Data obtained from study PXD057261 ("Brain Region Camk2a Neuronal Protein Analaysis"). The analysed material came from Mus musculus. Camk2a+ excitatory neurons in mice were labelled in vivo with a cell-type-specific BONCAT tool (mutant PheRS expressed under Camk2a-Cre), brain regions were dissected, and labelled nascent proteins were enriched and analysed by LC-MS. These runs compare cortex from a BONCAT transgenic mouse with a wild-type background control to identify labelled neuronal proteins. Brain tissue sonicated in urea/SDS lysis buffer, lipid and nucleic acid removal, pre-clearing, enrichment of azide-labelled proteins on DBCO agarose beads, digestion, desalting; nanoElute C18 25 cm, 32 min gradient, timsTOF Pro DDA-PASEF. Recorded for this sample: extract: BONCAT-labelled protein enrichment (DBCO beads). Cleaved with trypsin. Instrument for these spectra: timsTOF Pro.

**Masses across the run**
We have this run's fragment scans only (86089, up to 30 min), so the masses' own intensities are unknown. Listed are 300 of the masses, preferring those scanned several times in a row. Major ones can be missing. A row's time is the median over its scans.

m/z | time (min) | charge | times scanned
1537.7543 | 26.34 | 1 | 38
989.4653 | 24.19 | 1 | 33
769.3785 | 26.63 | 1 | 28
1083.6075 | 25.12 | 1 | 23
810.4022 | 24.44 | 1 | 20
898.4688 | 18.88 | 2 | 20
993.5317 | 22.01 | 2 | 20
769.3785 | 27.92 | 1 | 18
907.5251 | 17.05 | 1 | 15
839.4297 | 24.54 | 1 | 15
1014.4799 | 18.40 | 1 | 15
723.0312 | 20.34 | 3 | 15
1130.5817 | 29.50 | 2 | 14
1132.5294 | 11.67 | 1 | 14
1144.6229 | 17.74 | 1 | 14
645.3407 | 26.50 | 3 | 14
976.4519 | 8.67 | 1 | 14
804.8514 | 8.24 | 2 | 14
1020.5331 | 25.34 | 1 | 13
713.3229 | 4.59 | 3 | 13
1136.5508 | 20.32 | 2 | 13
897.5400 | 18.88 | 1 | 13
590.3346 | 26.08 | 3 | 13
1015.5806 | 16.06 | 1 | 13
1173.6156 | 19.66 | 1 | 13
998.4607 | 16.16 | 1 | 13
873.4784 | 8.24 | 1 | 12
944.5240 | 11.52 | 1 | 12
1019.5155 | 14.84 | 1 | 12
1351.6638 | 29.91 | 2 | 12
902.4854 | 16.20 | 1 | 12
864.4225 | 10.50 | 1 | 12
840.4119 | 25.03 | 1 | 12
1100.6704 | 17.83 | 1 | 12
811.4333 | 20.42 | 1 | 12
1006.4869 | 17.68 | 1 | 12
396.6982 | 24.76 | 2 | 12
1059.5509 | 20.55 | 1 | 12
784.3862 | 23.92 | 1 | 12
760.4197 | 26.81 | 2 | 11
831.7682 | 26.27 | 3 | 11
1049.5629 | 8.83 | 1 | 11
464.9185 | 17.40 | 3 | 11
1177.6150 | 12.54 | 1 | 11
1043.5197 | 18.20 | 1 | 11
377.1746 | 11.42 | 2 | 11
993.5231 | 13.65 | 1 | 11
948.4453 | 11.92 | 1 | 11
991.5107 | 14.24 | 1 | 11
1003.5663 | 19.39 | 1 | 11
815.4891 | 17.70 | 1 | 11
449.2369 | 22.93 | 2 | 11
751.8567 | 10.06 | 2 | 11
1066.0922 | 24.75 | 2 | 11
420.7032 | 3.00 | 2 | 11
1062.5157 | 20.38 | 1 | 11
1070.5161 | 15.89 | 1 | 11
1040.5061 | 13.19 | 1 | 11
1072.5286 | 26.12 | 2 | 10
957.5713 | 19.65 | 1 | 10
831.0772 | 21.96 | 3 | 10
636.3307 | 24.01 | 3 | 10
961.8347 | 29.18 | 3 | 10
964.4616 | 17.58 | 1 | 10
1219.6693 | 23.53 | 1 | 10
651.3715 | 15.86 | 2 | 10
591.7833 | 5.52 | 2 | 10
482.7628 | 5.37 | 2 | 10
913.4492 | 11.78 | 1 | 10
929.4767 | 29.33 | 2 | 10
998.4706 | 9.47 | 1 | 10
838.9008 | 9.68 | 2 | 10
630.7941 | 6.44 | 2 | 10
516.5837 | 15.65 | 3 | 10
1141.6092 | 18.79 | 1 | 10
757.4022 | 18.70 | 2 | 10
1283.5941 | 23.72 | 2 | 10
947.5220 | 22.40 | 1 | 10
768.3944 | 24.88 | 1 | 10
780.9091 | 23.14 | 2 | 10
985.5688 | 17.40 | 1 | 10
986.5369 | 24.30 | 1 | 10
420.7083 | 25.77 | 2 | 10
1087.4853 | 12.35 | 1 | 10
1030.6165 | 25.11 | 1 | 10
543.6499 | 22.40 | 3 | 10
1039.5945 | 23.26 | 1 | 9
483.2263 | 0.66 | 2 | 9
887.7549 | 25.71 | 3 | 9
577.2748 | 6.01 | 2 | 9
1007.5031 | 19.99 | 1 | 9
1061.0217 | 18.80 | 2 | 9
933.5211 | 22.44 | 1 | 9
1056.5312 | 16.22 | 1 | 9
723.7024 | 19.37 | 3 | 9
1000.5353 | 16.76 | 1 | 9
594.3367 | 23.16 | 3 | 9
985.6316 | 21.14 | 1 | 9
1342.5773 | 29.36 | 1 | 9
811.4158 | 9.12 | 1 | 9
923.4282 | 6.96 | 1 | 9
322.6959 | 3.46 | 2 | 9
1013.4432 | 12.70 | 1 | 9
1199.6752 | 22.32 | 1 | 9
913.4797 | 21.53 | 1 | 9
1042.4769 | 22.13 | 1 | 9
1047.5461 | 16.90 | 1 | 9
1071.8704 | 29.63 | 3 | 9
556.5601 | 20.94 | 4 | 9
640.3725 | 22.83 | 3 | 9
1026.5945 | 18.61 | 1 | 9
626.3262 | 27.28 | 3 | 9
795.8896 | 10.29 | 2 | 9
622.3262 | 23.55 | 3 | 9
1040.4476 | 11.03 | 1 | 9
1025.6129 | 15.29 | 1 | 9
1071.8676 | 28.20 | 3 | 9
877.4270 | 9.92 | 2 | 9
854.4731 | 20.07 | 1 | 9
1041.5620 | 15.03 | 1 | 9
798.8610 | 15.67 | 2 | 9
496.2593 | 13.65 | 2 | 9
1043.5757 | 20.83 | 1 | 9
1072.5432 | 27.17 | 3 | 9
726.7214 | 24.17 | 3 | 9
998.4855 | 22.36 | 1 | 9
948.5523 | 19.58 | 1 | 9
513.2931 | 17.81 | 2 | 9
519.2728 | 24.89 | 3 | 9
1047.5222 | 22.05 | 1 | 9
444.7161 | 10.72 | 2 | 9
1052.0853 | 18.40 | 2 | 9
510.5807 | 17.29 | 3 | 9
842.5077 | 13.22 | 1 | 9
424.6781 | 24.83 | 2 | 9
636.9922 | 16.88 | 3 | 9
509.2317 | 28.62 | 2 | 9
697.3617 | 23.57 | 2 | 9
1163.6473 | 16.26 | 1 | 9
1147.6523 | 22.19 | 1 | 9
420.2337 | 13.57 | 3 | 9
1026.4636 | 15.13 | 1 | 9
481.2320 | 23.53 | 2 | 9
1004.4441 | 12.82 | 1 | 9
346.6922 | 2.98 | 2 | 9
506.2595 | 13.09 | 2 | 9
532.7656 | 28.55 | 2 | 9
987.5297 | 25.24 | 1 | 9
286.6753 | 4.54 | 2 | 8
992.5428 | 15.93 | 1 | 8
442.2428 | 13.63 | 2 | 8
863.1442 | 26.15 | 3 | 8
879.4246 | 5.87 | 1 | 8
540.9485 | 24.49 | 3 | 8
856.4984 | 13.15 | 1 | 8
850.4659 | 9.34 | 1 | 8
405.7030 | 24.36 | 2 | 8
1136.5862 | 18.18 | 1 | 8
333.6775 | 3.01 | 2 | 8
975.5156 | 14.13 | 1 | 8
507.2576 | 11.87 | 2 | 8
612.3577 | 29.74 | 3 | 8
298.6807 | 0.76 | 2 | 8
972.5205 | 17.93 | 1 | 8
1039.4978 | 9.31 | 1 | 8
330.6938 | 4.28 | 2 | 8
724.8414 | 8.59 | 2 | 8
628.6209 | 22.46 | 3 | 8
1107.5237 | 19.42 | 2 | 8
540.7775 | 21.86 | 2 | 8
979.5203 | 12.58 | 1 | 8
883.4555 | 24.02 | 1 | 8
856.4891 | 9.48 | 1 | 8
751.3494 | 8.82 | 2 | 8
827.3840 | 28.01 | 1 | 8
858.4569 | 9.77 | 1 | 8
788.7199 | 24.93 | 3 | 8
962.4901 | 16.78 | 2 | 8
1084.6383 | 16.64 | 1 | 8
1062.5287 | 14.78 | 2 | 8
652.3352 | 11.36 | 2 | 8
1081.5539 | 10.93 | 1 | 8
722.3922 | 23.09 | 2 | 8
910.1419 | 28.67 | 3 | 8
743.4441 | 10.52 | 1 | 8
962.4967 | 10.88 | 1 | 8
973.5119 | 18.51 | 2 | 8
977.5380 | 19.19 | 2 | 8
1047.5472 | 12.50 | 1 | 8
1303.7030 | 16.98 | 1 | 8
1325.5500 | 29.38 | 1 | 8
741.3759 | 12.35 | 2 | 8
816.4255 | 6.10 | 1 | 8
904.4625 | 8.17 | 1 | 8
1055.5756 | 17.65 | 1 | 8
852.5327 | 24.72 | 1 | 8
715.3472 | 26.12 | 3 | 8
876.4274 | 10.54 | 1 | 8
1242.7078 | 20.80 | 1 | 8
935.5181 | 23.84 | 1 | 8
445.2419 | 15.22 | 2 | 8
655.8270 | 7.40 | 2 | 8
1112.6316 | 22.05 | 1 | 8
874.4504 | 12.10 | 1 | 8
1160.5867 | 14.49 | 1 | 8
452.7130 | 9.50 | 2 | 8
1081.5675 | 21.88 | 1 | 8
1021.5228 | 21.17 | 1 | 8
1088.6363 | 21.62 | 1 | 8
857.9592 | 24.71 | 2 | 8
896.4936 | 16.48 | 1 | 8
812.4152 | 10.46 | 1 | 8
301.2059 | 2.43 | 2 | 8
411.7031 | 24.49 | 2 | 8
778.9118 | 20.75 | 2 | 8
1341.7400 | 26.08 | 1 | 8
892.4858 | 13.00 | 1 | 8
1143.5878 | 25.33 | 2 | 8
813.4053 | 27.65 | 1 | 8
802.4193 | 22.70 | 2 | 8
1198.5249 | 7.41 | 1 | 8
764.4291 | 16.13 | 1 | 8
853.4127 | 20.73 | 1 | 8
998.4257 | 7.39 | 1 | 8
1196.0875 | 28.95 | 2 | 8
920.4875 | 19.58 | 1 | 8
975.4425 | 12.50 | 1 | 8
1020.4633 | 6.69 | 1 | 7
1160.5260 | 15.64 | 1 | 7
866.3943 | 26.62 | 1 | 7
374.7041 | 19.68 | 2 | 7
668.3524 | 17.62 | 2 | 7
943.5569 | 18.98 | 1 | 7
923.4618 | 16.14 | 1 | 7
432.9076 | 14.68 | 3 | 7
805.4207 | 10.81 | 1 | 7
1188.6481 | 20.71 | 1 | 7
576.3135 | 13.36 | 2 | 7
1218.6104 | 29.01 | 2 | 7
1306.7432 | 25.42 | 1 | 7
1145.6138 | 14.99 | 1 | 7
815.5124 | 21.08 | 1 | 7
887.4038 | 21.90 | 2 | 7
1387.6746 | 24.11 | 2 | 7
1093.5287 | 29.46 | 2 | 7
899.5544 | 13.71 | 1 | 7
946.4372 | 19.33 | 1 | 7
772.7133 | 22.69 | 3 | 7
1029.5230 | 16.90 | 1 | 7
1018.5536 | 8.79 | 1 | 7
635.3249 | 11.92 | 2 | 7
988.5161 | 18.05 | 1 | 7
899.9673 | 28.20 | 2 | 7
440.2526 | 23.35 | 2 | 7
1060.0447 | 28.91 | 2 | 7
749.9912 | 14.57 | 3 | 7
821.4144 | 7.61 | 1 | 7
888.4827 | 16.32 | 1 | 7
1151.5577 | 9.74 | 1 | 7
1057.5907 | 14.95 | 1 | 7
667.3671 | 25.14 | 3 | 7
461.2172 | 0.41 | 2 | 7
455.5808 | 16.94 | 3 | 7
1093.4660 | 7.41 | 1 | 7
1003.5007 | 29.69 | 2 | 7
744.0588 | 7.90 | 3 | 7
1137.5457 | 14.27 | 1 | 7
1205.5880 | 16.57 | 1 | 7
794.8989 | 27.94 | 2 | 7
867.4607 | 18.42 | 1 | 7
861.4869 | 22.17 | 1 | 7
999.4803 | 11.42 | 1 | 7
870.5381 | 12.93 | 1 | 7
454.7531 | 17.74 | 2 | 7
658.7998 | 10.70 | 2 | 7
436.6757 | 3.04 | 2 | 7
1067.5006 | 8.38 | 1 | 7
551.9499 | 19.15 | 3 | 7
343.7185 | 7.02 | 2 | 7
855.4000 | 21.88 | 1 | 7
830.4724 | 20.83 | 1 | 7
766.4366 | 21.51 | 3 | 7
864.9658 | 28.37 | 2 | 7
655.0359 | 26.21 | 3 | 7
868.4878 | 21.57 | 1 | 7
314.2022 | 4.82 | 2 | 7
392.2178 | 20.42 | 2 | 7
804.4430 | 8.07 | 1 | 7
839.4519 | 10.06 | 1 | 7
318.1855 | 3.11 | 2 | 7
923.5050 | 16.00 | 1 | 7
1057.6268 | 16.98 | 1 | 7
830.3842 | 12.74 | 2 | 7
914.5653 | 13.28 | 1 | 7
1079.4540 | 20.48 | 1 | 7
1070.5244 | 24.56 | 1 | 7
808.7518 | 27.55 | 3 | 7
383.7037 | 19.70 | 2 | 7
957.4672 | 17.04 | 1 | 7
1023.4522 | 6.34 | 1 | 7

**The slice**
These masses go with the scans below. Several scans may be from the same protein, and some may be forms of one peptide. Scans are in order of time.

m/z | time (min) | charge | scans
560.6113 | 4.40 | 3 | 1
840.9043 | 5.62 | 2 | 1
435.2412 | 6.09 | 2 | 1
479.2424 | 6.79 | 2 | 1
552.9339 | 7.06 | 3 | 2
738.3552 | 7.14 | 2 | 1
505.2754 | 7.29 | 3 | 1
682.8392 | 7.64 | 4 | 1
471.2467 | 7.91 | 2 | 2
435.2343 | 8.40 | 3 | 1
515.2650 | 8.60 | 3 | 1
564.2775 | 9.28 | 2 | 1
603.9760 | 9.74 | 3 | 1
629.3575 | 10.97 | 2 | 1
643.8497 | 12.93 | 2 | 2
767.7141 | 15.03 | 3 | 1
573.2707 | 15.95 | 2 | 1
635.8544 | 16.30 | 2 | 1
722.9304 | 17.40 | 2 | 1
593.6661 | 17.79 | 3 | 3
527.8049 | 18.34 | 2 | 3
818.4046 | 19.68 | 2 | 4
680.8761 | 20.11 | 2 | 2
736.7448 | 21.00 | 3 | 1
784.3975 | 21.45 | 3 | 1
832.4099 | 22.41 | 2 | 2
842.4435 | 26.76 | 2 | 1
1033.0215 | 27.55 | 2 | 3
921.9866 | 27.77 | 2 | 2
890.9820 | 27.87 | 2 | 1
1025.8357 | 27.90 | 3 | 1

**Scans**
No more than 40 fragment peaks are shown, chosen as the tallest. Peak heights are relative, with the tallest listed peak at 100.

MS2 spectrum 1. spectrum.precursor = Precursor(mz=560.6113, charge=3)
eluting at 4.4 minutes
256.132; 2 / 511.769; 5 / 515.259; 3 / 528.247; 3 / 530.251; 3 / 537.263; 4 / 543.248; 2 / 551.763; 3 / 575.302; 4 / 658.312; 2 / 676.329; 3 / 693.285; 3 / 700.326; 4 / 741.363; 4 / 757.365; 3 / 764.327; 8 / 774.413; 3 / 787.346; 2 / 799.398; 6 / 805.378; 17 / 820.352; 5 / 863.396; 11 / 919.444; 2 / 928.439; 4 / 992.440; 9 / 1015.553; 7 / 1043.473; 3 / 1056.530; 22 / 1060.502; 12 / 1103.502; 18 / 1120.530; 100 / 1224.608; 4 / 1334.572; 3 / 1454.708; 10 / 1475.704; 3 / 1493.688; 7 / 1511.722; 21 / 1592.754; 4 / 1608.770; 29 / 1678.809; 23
Peak identities:
  256.132 internal PGT
  774.413 y7
  1224.608 y11
  1454.708 y13
  1511.722 y14
  1608.770 y15
Peptide matches:
1. APGTEGQQHQANGEKK (very likely, 90%)

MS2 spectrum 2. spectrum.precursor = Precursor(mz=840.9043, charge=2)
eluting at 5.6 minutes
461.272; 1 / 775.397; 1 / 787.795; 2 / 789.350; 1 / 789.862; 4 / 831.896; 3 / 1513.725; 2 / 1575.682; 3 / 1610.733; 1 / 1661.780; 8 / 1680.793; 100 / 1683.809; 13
Peak identities:
  461.272 y4
  775.397 y7
  831.896 precursor-H2O++
  1680.793 precursor
Peptide matches:
1. APGTEGQQHQAN(+0.98)GEKK (toss-up, 55%)

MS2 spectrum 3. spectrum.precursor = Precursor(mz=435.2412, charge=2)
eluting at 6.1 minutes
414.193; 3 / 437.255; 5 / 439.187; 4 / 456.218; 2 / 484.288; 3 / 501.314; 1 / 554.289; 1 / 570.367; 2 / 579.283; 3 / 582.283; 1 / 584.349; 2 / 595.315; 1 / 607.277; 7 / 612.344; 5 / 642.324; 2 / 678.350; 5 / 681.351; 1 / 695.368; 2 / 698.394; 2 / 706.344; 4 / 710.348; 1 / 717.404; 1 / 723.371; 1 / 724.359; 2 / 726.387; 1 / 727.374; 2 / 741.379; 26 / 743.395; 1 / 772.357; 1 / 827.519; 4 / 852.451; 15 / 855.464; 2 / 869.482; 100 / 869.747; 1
Peak identities:
  439.187 b3-NH3
  456.218 b3
  570.367 y5
  607.277 b5-NH3
  706.344 b6-NH3
  723.371 b6
  869.482 precursor
Peptide matches:
1. C(+39.99)RRPAVK (toss-up, 40%)

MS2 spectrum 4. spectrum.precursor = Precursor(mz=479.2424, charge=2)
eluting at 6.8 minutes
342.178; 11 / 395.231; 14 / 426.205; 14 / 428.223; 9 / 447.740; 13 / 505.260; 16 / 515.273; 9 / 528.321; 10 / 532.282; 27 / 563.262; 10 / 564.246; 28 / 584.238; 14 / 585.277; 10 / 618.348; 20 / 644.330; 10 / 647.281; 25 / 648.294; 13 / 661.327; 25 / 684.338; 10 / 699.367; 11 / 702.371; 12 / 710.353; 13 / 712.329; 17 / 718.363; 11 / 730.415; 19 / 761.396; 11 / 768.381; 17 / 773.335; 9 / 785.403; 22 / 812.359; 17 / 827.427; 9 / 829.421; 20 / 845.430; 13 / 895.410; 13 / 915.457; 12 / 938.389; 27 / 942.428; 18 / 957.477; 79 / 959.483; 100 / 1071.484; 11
Peak identities:
  395.231 y3
  426.205 b4
  532.282 y4
  563.262 b5
  661.327 y5
  829.421 y7
  957.477 precursor
Peptide matches:
1. QS(-18.01)VEHFTK (long shot, 35%)

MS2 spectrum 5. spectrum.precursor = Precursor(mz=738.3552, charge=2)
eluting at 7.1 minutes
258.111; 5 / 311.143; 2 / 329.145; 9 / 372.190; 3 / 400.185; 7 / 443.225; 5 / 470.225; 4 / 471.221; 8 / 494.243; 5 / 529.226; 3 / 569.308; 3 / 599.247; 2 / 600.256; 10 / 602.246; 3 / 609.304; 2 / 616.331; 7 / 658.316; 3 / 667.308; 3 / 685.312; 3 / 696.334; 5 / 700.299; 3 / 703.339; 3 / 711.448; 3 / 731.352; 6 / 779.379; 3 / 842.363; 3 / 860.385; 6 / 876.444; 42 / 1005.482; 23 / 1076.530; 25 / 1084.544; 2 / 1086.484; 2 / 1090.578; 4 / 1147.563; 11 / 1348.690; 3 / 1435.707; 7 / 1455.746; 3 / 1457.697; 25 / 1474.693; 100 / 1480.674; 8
Peak identities:
  258.111 b3
  329.145 b4
  372.190 a5
  400.185 b5
  443.225 a6
  470.225 internal PEDK
  471.221 b6
  494.243 y8-H2O++
  600.256 b7
  602.246 internal PYPED
  616.331 y5
  658.316 y12-H2O++
  667.308 y12++
  779.379 y6
  842.363 b9-H2O
  860.385 b9
  876.444 y7
  1005.482 y8
  1076.530 y9
  1086.484 b11
  1147.563 y10
Peptide matches:
1. AADAAAEPYPEDKK (near certain, 99%)

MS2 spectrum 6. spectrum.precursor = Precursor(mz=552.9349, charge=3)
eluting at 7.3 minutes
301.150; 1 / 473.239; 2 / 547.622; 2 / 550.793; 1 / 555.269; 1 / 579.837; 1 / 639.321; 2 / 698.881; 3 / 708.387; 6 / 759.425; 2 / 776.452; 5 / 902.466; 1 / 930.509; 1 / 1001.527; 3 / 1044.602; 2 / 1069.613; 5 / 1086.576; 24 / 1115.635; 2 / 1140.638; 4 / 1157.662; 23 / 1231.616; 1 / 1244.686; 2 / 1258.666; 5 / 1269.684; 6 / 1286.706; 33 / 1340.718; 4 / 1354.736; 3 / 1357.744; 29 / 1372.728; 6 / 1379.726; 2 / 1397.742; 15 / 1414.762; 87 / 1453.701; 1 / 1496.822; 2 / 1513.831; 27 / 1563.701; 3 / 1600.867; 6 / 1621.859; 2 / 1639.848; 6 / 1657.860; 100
Peak identities:
  902.466 y7
Peptide matches:
1. RQPEEDEEELARR (toss-up, 60%)
Further peaks fit a co-eluting peptide: GSVGAEAPGRPPGPRPR (3+), giving b4 301.150, y7 776.452, y11 1157.662, y12 1286.706, y13 1357.744, y14 1414.762, y15 1513.831, y16 1600.867

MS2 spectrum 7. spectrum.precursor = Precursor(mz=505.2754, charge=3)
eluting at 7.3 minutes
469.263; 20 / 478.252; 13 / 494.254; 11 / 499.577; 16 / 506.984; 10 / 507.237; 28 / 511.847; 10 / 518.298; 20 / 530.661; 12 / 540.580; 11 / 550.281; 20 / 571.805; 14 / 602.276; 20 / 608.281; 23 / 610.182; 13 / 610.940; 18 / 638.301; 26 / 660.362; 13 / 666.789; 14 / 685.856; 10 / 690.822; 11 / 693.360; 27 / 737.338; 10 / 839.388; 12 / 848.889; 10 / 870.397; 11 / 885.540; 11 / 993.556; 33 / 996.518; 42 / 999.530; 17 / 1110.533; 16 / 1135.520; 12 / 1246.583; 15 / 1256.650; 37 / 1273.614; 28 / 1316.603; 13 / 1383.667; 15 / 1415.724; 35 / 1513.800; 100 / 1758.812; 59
Peak identities:
  518.298 b4
  660.362 y5
  693.360 y11++
  996.518 y8
  1256.650 y10
  1513.800 precursor
Peptide matches:
1. KEFLHAQEEVKR (very likely, 90%)

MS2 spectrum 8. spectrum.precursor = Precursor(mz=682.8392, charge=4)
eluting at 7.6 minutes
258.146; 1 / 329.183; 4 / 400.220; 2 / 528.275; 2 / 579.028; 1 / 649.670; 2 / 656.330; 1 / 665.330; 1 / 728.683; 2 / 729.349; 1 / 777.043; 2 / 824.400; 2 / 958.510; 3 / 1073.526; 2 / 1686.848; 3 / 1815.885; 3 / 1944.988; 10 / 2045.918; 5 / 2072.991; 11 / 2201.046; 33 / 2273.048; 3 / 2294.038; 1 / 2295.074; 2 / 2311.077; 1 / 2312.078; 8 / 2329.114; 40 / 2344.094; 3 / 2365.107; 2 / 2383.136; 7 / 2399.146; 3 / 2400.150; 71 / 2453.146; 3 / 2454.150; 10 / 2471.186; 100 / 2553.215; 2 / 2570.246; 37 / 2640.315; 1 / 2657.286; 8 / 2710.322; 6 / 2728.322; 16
Peak identities:
  258.146 b3
  329.183 b4
  400.220 b5
  528.275 b6
  656.330 b7
  777.043 y19+++
  824.400 y21+++
  958.510 y8
  1073.526 y9
  1686.848 y14
  1815.885 y15
  2072.991 y17
  2201.046 y18
  2311.077 b21-H2O
  2312.078 b21-NH3
  2329.114 y19
  2383.136 y20-NH3
  2400.150 y20
  2453.146 y21-H2O
  2454.150 y21-NH3
  2471.186 y21
  2553.215 y22-NH3
  2570.246 y22
  2657.286 y23
  2728.322 precursor
Peptide matches:
1. ASVAAQQQEETQRVEDREEGSRPK (very likely, 90%)

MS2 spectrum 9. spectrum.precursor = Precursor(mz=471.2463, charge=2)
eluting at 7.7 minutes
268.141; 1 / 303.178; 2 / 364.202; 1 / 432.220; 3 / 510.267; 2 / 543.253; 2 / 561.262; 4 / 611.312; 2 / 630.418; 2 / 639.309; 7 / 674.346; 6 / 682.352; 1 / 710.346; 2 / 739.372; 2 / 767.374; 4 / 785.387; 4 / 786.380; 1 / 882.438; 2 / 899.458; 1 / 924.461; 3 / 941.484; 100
Peak identities:
  268.141 b2
  303.178 y3
  364.202 b3-NH3
  432.220 y4
  510.267 b4
  543.253 y5-H2O
  561.262 y5
  611.312 a5
  639.309 b5
  674.346 y6
  682.352 a6
  710.346 b6
  739.372 a7
  767.374 b7
  941.484 precursor
Peptide matches:
1. (-17.03)-QRLEEAGR (near certain, 99%)

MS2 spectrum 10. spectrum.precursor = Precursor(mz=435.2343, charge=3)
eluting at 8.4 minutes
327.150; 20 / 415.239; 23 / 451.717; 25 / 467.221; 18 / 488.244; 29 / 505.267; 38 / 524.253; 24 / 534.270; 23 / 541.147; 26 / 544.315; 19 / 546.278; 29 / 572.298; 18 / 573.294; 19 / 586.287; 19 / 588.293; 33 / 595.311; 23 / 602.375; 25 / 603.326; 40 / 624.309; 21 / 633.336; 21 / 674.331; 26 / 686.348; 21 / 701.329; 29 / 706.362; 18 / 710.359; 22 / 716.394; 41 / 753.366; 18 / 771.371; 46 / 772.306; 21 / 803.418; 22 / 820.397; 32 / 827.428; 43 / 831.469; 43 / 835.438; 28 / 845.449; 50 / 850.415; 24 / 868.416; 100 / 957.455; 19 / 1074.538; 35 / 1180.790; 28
Peak identities: none made
Peptide matches: unknown

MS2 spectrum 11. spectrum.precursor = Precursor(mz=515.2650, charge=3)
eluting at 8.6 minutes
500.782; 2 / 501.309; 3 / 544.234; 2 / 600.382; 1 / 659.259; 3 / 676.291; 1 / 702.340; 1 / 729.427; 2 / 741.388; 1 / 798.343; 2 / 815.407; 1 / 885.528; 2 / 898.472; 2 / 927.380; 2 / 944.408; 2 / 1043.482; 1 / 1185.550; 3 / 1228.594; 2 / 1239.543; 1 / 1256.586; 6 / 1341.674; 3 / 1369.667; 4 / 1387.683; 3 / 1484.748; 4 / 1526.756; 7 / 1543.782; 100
Peak identities:
  500.782 y9++
  501.309 y5
  544.234 b4
  600.382 y6
  659.259 b5
  729.427 y7
  798.343 b6-NH3
  885.528 y8
  927.380 b7-NH3
  944.408 b7
  1043.482 b8
  1185.550 b10
  1228.594 a11
  1256.586 b11
  1341.674 a12
  1369.667 b12
  1387.683 y12
  1543.782 precursor
Peptide matches:
1. REEEDREVAAAIR (near certain, 99%)

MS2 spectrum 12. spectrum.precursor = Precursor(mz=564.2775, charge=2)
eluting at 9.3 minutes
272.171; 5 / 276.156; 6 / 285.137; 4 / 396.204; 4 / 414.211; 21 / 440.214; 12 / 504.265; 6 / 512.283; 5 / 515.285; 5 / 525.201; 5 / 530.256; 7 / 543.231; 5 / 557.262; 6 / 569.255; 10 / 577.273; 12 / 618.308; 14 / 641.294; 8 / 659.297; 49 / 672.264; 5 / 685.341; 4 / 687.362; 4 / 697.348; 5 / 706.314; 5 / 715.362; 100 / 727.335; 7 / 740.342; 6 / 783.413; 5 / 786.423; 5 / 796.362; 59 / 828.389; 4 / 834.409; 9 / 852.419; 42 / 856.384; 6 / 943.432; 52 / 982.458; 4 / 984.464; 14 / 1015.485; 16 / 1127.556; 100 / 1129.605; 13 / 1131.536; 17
Peak identities:
  272.171 y2
  530.256 y4
  641.294 y5-H2O
  659.297 y5
  727.335 b6
  796.362 y6
  828.389 a7
  856.384 b7
  943.432 y7
Peptide matches:
1. AIFHEEEPR (near certain, 99%)

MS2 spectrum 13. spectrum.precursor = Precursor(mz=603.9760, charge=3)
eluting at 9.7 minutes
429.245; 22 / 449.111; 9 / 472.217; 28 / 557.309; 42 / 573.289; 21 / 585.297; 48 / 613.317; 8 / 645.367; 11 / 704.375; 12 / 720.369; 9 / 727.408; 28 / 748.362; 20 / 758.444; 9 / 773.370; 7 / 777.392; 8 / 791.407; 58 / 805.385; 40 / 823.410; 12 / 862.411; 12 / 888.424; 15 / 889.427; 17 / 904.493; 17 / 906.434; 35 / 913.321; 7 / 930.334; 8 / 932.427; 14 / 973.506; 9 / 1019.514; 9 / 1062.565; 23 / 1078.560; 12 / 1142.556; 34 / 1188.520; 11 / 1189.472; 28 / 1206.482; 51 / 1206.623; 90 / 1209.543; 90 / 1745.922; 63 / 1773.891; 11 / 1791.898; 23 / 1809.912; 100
Peak identities:
  429.245 y4
  472.217 b4
  585.297 b5
  613.317 y11++
  704.375 y6
  720.369 a6
  727.408 y7-CH4SO
  748.362 b6
  777.392 a7
  791.407 y7
  805.385 b7
  823.410 b15-H2O++
  888.424 b8-H2O
  904.493 y8
  906.434 b8
  1019.514 b9
  1062.565 y10
  1809.912 precursor
Peptide matches:
1. RGEEIYGTISM(+15.99)KPNAK (near certain, 99%)

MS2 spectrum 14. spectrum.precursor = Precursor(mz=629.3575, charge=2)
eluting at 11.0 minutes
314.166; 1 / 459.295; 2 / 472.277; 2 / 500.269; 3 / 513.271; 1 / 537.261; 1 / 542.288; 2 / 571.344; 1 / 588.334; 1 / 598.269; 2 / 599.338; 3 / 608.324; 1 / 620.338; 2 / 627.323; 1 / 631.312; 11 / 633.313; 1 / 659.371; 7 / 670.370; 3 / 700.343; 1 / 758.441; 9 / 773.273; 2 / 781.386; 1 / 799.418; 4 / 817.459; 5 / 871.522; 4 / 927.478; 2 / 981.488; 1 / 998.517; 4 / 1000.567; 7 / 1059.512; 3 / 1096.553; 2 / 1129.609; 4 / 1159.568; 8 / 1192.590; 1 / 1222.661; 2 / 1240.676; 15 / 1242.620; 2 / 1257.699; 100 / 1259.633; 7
Peak identities:
  459.295 y4
  472.277 a4
  500.269 b4
  571.344 a5
  588.334 y5
  599.338 b5
  659.371 y6
  670.370 b6
  758.441 y7
  799.418 b7
  871.522 y8
  927.478 b8
  981.488 b9-NH3
  998.517 b9
  1000.567 y9
  1129.609 y10
  1257.699 precursor
Peptide matches:
1. KEELVAEQAIK (very likely, 85%)
2. KEELVAEQALK (long shot, 15%)
The I/L forms fit the peaks equally well.

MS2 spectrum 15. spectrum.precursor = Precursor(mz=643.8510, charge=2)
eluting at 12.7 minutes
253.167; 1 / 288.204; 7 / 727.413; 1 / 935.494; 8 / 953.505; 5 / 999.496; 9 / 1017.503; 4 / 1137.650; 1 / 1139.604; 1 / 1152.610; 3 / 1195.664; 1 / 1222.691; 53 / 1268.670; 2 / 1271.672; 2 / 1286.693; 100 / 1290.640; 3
Peak identities:
  253.167 b2-NH3
  288.204 y2
  727.413 y6-CH4SO
  935.494 b8-CH4SO
  953.505 y8-CH4SO
  999.496 b8
  1017.503 y8
  1286.693 precursor
Peptide matches:
1. LRPEM(+15.99)LQDLR (toss-up, 60%)

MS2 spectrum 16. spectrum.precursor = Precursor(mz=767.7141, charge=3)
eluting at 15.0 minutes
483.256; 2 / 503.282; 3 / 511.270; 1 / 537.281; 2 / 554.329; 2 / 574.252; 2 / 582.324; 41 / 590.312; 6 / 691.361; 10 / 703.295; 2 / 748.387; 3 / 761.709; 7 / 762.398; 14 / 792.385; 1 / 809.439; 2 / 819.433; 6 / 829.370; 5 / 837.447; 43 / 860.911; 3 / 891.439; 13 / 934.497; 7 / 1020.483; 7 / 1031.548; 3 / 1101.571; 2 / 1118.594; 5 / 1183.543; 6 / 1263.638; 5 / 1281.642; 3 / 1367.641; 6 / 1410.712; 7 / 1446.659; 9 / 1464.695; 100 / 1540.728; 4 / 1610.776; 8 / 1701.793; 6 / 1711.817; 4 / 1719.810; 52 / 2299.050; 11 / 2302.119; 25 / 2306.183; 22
Peak identities:
  483.256 b5
  503.282 y5
  554.329 a6
  574.252 internal PPSYE
  582.324 b6
  590.312 y6
  691.361 y7
  703.295 internal PPSYEE
  748.387 b8-H2O
  761.709 precursor-H2O+++
  762.398 y8
  819.433 b9-H2O
  837.447 b9
  891.439 y9
  934.497 b10
  1020.483 y10
  1031.548 b11
  1101.571 b12-NH3
  1118.594 b12
  1183.543 y11
  1263.638 b13-H2O
  1281.642 b13
  1367.641 y13
  1446.659 y14-H2O
  1464.695 y14
  1610.776 b16
  1701.793 y17-H2O
  1711.817 b17
  1719.810 y17
Peptide matches:
1. KDAPAVPSAPPSYEEATSGEGLK (near certain, 99%)

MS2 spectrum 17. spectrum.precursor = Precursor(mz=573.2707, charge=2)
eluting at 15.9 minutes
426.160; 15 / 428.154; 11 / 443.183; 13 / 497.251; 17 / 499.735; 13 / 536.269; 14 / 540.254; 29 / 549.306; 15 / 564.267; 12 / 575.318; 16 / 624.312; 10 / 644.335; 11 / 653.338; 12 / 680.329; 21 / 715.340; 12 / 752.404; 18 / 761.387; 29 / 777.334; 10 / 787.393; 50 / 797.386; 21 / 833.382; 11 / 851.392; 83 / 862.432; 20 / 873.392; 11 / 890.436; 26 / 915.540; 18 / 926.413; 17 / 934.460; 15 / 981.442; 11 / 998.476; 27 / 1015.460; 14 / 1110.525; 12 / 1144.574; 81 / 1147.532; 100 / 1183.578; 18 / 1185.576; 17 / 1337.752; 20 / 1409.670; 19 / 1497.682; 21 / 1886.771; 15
Peak identities:
  499.735 y9++
  564.267 precursor-H2O++
  680.329 y6
  777.334 y7-NH3
  787.393 y8-CH4SO
  833.382 y8-H2O
  851.392 y8
  934.460 y9-CH4SO
  981.442 y9-NH3
  998.476 y9
Peptide matches:
1. FFGNLM(+15.99)DASK (likely, 75%)

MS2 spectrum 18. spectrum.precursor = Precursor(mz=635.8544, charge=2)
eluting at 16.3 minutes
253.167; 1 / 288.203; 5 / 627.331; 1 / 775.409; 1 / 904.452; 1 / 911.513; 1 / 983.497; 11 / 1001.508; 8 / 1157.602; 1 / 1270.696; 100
Peak identities:
  253.167 b2-NH3
  288.203 y2
  627.331 b5
  775.409 y6
  904.452 y7
  983.497 b8
  1001.508 y8
  1157.602 y9
  1270.696 precursor
Peptide matches:
1. LRPEMLQDLR (near certain, 99%)

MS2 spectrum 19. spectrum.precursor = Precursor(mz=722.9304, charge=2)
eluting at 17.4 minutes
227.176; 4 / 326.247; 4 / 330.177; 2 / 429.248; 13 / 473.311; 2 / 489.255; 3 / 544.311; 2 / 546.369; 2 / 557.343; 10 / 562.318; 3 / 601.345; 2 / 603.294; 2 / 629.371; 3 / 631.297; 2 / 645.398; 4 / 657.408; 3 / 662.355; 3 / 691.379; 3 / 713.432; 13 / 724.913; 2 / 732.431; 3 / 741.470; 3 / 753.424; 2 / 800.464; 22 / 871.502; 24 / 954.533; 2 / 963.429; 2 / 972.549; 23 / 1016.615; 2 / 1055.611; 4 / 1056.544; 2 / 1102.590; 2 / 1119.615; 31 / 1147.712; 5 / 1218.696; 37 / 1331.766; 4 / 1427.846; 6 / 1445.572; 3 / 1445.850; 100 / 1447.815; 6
Peak identities:
  227.176 b2
  326.247 b3
  429.248 y4
  473.311 b4
  557.343 y5
  645.398 b6
  713.432 y7
  732.431 b7
  800.464 y8
  871.502 y9
  954.533 y10-H2O
  972.549 y10
  1016.615 b10
  1102.590 y11-NH3
  1119.615 y11
  1218.696 y12
  1331.766 y13
Peptide matches:
1. LLVFTASGVKPQGK (near certain, 99%)

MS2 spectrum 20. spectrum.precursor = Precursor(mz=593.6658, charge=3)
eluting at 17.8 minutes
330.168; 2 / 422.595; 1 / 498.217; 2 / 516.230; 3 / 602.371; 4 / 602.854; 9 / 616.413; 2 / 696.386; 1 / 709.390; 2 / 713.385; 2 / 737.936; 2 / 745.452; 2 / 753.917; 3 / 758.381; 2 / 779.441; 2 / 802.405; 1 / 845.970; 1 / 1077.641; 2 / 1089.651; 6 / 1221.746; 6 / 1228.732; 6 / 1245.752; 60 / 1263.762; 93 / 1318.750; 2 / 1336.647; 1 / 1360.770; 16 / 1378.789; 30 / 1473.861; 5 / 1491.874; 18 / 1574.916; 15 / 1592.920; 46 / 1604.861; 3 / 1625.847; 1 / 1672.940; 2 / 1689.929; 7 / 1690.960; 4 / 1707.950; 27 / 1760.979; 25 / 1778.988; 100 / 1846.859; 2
Peak identities:
  330.168 internal DTL
  498.217 b5-H2O
  516.230 b5
  845.970 y15-NH3++
  1245.752 y11-H2O
  1263.762 y11
  1360.770 y12-H2O
  1378.789 y12
  1473.861 y13-H2O
  1491.874 y13
  1574.916 y14-H2O
  1592.920 y14
  1604.861 b15
  1689.929 y15-H2O
  1707.950 y15
  1778.988 precursor
Peptide matches:
1. ADTLDPALLRPGRLDR (very likely, 90%)

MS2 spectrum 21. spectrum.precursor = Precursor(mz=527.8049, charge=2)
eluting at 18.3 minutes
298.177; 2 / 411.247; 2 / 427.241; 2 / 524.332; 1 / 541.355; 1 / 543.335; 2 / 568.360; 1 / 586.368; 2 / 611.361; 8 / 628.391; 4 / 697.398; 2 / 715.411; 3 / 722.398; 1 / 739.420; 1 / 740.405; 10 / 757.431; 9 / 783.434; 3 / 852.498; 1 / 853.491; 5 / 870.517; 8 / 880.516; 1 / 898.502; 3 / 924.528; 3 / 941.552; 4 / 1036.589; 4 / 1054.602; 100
Peak identities:
  298.177 b3
  411.247 y3-NH3
  427.241 y7-NH3++
  524.332 y4-NH3
  541.355 y4
  611.361 y5-NH3
  628.391 y5
  739.420 y6-H2O
  740.405 y6-NH3
  757.431 y6
  783.434 b7
  852.498 y7-H2O
  853.491 y7-NH3
  870.517 y7
  924.528 y8-NH3
  941.552 y8
  1054.602 precursor
Peptide matches:
1. (+42.01)-AALESLRPR (near certain, 99%)

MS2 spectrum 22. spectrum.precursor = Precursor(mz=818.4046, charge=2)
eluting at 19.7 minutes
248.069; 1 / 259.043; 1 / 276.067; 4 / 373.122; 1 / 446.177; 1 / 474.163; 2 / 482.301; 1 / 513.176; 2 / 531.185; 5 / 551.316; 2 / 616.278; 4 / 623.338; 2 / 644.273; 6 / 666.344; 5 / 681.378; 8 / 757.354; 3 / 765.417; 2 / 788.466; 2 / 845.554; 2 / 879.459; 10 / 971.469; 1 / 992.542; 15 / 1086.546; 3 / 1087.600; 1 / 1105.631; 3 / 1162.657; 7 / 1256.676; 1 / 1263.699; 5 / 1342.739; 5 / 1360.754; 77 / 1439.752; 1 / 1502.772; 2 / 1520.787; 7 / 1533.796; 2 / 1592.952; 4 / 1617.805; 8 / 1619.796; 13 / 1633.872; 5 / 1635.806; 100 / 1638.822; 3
Peak identities:
  248.069 a2
  276.067 b2
  373.122 b3
  474.163 b4
  482.301 internal PTGIL
  513.176 b5-H2O
  531.185 b5
  551.316 y4
  616.278 a6
  623.338 y11-H2O++
  644.273 b6
  666.344 y5
  757.354 b7
  765.417 y6
  879.459 y7
  992.542 y8
  1087.600 y9-H2O
  1105.631 y9
  1162.657 y10
  1263.699 y11
  1342.739 y12-H2O
  1360.754 y12
  1502.772 y13-H2O
  1520.787 y13
  1635.806 precursor
Peptide matches:
1. DC(+57.02)PTGILNVDEFKK (near certain, 99%)

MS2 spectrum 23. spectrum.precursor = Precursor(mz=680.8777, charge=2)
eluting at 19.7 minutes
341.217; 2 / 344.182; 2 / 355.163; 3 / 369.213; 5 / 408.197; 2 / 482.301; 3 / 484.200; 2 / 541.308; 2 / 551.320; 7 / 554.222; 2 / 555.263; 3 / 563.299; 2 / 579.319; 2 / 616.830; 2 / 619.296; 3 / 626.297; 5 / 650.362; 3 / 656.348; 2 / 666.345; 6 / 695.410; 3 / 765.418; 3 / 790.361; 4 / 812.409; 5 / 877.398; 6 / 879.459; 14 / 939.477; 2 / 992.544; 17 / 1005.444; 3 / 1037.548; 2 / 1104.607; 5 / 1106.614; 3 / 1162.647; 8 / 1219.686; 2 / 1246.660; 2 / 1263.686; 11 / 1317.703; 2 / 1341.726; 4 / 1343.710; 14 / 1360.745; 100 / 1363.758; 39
Against scan 22, the neutral mass is about 275.05 Da lighter. Recurring here: scan 22's y4, y5, y6, y7, y8, y10 and y11. Shifted by that mass: scan 22's b6 to 369.213 (b4 here), b7 to 482.301 (b5 here).
Peak identities:
  341.217 a4
  369.213 b4
  482.301 b5
  551.320 y4
  579.319 b6-NH3
  666.345 y5
  695.410 b7
  765.418 y6
  879.459 y7
  939.477 b9
  992.544 y8
  1162.647 y10
  1246.660 y11-NH3
  1263.686 y11
  1360.745 precursor
Peptide matches:
1. PTGILNVDEFKK (near certain, 99%)

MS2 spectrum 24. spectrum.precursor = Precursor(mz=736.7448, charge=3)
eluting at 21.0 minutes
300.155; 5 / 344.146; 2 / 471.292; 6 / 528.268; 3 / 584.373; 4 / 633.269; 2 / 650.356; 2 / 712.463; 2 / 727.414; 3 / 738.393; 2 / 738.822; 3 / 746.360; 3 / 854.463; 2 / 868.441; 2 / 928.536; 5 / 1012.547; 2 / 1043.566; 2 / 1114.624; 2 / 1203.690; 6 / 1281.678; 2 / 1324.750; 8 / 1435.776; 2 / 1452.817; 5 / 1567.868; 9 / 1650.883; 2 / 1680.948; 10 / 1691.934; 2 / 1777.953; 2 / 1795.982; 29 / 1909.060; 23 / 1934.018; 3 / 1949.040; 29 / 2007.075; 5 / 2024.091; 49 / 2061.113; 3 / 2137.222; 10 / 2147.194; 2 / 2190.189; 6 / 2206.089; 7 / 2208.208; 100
Peak identities:
  300.155 b3
  344.146 internal DID
  471.292 y4
  528.268 b5
  584.373 y5
  712.463 y6
  928.536 y8
  1012.547 y18++
  1043.566 y9
  1114.624 y10
  1324.750 y12
  1452.817 y13
  1567.868 y14
  1680.948 y15
  1777.953 y16-H2O
  1795.982 y16
  1909.060 y17
  1934.018 b18
  2007.075 y18-NH3
  2024.091 y18
  2208.208 precursor
Peptide matches:
1. ALDIDLDKPLADSEKLPVQK (near certain, 99%)

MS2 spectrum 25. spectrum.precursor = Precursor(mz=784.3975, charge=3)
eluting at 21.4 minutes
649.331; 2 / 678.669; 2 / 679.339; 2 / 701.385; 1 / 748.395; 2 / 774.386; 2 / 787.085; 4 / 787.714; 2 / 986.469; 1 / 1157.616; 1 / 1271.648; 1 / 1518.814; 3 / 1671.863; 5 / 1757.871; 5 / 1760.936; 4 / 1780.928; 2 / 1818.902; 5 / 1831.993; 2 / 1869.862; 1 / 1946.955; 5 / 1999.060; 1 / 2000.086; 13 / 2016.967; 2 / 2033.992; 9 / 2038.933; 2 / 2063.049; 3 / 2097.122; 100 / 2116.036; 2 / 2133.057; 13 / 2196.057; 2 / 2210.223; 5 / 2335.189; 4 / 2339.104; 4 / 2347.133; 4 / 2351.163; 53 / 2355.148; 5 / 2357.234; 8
Peak identities:
  649.331 y6
  678.669 y19+++
  748.395 y7
  1271.648 y12
  1671.863 y16
  1818.902 y17
  1946.955 y18
  2016.967 y19-NH3
  2033.992 y19
  2116.036 y20-NH3
  2133.057 y20
  2351.163 precursor
Peptide matches:
1. FAVSQM(+15.99)SSLLDSAHLVASSTQR (very likely, 90%)

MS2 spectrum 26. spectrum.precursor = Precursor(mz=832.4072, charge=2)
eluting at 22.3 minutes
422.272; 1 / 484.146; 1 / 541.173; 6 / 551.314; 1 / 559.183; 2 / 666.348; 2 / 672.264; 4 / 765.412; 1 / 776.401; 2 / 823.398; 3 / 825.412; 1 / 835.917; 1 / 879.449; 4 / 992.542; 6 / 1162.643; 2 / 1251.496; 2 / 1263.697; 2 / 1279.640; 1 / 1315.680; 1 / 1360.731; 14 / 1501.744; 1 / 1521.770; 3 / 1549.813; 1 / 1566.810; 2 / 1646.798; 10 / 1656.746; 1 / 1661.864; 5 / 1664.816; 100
Compared with scan 22, this peptide measures about 28.01 Da heavier. The peaks in common include scan 22's y4, y5, y6, y7, y8, y10, y11 and y12. Moved by the same mass: that scan's b5 to 559.183, b6 to 672.264.
Peak identities:
  422.272 y3
  484.146 b4-H2O
  541.173 b5-H2O
  551.314 y4
  559.183 b5
  666.348 y5
  672.264 b6
  765.412 y6
  823.398 precursor-H2O++
  879.449 y7
  992.542 y8
  1162.643 y10
  1263.697 y11
  1360.731 y12
Peptide matches:
1. (+27.99)-DC(+57.02)PTGILNVDEFKK (very likely, 90%)

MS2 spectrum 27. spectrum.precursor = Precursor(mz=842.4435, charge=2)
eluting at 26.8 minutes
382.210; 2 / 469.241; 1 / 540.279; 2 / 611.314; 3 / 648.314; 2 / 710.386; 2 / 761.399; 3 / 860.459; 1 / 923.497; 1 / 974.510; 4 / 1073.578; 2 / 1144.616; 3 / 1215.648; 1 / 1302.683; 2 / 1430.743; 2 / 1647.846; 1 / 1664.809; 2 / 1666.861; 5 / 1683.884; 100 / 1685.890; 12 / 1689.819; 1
Peak identities:
  382.210 b4
  469.241 b5
  540.279 b6
  611.314 b7
  648.314 y5
  710.386 b8
  761.399 y6
  860.459 y7
  923.497 b10
  974.510 y8
  1073.578 y9
  1144.616 y10
  1215.648 y11
  1302.683 y12
  1430.743 y13
  1683.884 precursor
Peptide matches:
1. PGVQSAAVNVIC(+57.02)ELAR (near certain, 99%)

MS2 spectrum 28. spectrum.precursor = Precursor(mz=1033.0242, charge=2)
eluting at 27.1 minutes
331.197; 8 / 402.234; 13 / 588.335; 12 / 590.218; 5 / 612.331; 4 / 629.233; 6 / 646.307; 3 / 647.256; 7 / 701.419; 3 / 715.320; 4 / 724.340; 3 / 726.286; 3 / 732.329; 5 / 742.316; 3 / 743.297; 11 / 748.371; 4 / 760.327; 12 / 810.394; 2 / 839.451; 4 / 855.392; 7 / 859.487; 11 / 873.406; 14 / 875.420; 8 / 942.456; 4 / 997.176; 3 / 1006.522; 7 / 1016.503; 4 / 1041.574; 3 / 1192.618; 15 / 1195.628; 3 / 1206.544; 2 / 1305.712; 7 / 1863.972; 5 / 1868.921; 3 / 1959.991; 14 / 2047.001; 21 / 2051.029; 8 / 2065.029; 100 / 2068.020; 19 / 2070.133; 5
Peak identities:
  331.197 y3
  402.234 y4
  588.335 y6
  590.218 b5
  629.233 b6-H2O
  701.419 y7
  732.329 a7
  742.316 b7-H2O
  743.297 b7-NH3
  760.327 b7
  855.392 b8-H2O
  859.487 y9
  873.406 b8
  1006.522 y10
  1192.618 y12
  1206.544 b11
  1305.712 y13
  2065.029 precursor
Peptide matches:
1. DSWNSGIISVM(+15.99)SALSVAPSK (very likely, 90%)

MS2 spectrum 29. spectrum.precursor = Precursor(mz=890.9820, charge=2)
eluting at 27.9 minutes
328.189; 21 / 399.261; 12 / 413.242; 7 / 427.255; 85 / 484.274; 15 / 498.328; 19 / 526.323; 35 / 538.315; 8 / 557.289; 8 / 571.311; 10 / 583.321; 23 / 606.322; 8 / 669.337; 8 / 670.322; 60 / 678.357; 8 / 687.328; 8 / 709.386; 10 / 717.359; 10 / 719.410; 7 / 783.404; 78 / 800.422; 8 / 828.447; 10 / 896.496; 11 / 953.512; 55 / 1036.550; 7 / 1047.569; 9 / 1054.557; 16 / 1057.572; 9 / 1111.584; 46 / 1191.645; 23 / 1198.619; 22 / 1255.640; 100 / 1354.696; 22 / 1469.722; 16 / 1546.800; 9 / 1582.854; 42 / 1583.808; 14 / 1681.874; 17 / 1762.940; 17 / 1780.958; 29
Peak identities:
  328.189 internal VLD
  399.261 a4
  427.255 b4
  498.328 a5
  526.323 b5
  606.322 y6-CH4SO
  669.337 y14-NH3++
  670.322 y6
  709.386 b8-H2O
  719.410 y7-CH4SO
  783.404 y7
  828.447 b9
  896.496 y8
  953.512 y9
  1036.550 y10-H2O
  1054.557 y10
  1111.584 y11
  1198.619 y12
  1255.640 y13
  1354.696 y14
  1469.722 y15
  1681.874 y17
  1780.958 precursor
Peptide matches:
1. VVLDVGSGTGILSM(+15.99)FAAK (near certain, 99%)

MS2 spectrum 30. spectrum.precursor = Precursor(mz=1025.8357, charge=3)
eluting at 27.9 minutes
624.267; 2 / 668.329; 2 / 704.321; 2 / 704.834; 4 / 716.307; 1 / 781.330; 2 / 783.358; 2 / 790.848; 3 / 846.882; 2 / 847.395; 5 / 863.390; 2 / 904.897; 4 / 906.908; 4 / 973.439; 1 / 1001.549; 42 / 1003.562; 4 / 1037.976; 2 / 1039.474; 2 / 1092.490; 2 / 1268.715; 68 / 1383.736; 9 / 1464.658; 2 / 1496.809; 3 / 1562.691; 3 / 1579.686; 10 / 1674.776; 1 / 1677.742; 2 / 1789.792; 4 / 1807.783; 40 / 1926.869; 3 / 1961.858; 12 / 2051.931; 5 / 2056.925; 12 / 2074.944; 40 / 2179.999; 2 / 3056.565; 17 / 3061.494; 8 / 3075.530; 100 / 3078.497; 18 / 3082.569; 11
Peak identities:
  624.267 b5
  704.321 b12++
  781.330 b14-H2O++
  846.882 b15++
  1001.549 y9
  1037.976 b19++
  1092.490 b9
  1268.715 y12
  1383.736 y13
  1464.658 b13
  1496.809 y14
  1579.686 b14
  1674.776 b15-H2O
  1789.792 b16-H2O
  1807.783 b16
  1961.858 b18
  2056.925 b19-H2O
  2074.944 b19
Peptide matches:
1. EDELHPELESLDGDLDPGLPSTEDVILK (very likely, 90%)

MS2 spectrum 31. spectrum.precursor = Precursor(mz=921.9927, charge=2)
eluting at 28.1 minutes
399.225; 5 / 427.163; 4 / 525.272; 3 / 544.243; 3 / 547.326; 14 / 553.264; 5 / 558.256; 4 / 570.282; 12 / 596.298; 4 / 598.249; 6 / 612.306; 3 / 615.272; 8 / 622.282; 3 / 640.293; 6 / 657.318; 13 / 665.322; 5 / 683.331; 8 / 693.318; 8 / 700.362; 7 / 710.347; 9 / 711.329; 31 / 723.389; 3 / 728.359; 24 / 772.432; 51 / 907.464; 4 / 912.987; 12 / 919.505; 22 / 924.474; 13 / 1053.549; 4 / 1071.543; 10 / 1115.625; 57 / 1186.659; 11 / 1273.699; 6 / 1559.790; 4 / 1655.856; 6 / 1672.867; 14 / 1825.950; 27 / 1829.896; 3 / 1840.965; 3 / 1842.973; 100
Peak identities:
  399.225 b4
  547.326 y5
  553.264 b6-NH3
  570.282 b6
  640.293 b7-NH3
  657.318 b7
  700.362 a8
  710.347 b8-H2O
  711.329 b8-NH3
  728.359 b8
  772.432 y7
  907.464 b10-NH3
  912.987 precursor-H2O++
  919.505 y8
  924.474 b10
  1053.549 b11-H2O
  1071.543 b11
  1115.625 y10
  1186.659 y11
  1273.699 y12
  1559.790 y15
  1655.856 y16-NH3
  1672.867 y16
  1842.973 precursor
Peptide matches:
1. GILDGNSAPVFPQPFGVK (near certain, 99%)

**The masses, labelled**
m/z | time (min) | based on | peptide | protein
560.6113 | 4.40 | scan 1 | APGTEGQQHQANGEKK | Faim2
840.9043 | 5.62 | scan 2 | APGTEGQQHQAN(+0.98)GEKK (uncertain) | Faim2, if the peptide is right
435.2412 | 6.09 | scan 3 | C(+39.99)RRPAVK (only a guess) | Rpl18a, if the peptide is right
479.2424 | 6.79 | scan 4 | QS(-18.01)VEHFTK (only a guess) | Bzw1, if the peptide is right
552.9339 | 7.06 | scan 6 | RQPEEDEEELARR (uncertain) | Ap3d1, if the peptide is right
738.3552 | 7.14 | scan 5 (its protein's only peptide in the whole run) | AADAAAEPYPEDKK | Micu1 (rests on one peptide)
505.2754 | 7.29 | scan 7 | KEFLHAQEEVKR | Psmc4
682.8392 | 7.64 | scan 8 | ASVAAQQQEETQRVEDREEGSRPK | Znf598
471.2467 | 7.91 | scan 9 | (-17.03)-QRLEEAGR | Adprh
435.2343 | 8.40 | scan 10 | unknown | -
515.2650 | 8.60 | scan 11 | REEEDREVAAAIR | Znf598
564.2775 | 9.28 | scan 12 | AIFHEEEPR | Ap3d1
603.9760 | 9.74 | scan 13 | RGEEIYGTISM(+15.99)KPNAK | Prmt8
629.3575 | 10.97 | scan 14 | KEELVAEQAIK | Bzw1 (or a close relative)
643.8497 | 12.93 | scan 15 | LRPEM(+15.99)LQDLR (uncertain) | Hpca, if the peptide is right
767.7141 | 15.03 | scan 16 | KDAPAVPSAPPSYEEATSGEGLK | Faim2
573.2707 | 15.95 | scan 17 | FFGNLM(+15.99)DASK (uncertain) | Pgm1, if the peptide is right
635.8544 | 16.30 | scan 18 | LRPEMLQDLR | Hpca
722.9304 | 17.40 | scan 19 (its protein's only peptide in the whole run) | LLVFTASGVKPQGK | Pnkp (rests on one peptide)
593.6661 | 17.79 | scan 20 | ADTLDPALLRPGRLDR | Psmc4
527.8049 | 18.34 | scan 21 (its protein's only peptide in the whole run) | (+42.01)-AALESLRPR | Nherf2 (rests on one peptide)
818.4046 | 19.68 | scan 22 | DC(+57.02)PTGILNVDEFKK | Hpca
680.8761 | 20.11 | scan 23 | PTGILNVDEFKK | Hpca
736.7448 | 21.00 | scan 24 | ALDIDLDKPLADSEKLPVQK | Ap3d1
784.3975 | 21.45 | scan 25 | FAVSQM(+15.99)SSLLDSAHLVASSTQR | Ap3d1
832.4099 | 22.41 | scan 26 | (+27.99)-DC(+57.02)PTGILNVDEFKK | Hpca
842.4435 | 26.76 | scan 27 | PGVQSAAVNVIC(+57.02)ELAR | Ap3d1
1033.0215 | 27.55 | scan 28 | DSWNSGIISVM(+15.99)SALSVAPSK | Micos13
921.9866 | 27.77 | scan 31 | GILDGNSAPVFPQPFGVK | Adprh
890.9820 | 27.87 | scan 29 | VVLDVGSGTGILSM(+15.99)FAAK | Prmt8
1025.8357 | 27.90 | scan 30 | EDELHPELESLDGDLDPGLPSTEDVILK | Git1

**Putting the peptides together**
- Scans 1 and 16: 2 peptides of Protein lifeguard 2 (Faim2, Q8K097). These scans cover residues 12-49 of its 317 residues. Scan 2 may belong here too.
- Scans 7 and 20: 2 peptides of 26S proteasome regulatory subunit 6B (Psmc4, P54775). These scans cover residues 70-81 and 314-329 of its 418 residues.
- Scans 8 and 11: 2 peptides of E3 ubiquitin-protein ligase ZNF598 (Znf598, Q80YR4). These scans cover residues 336-372 of its 908 residues.
- Scans 9 and 31: 2 peptides of ADP-ribosylhydrolase ARH1 (Adprh, P54923). These scans cover residues 240-257 and 340-347 of its 362 residues.
- Scans 12, 24, 25 and 27: 4 peptides of AP-3 complex subunit delta-1 (Ap3d1, O54774). These scans cover residues 197-212, 454-475, 643-651 and 797-816 of its 1199 residues. Scan 6 may belong here too.
- Scans 13 and 29: 2 peptides of Protein arginine N-methyltransferase 8 (Prmt8, Q6PAK3). These scans cover residues 114-131 and 350-365 of its 394 residues.
- Scans 18, 22, 23 and 26: 3 peptides of Neuron-specific calcium-binding protein hippocalcin (Hpca, P84075). These scans cover residues 8-17 and 37-50 of its 193 residues. Scan 15 may belong here too.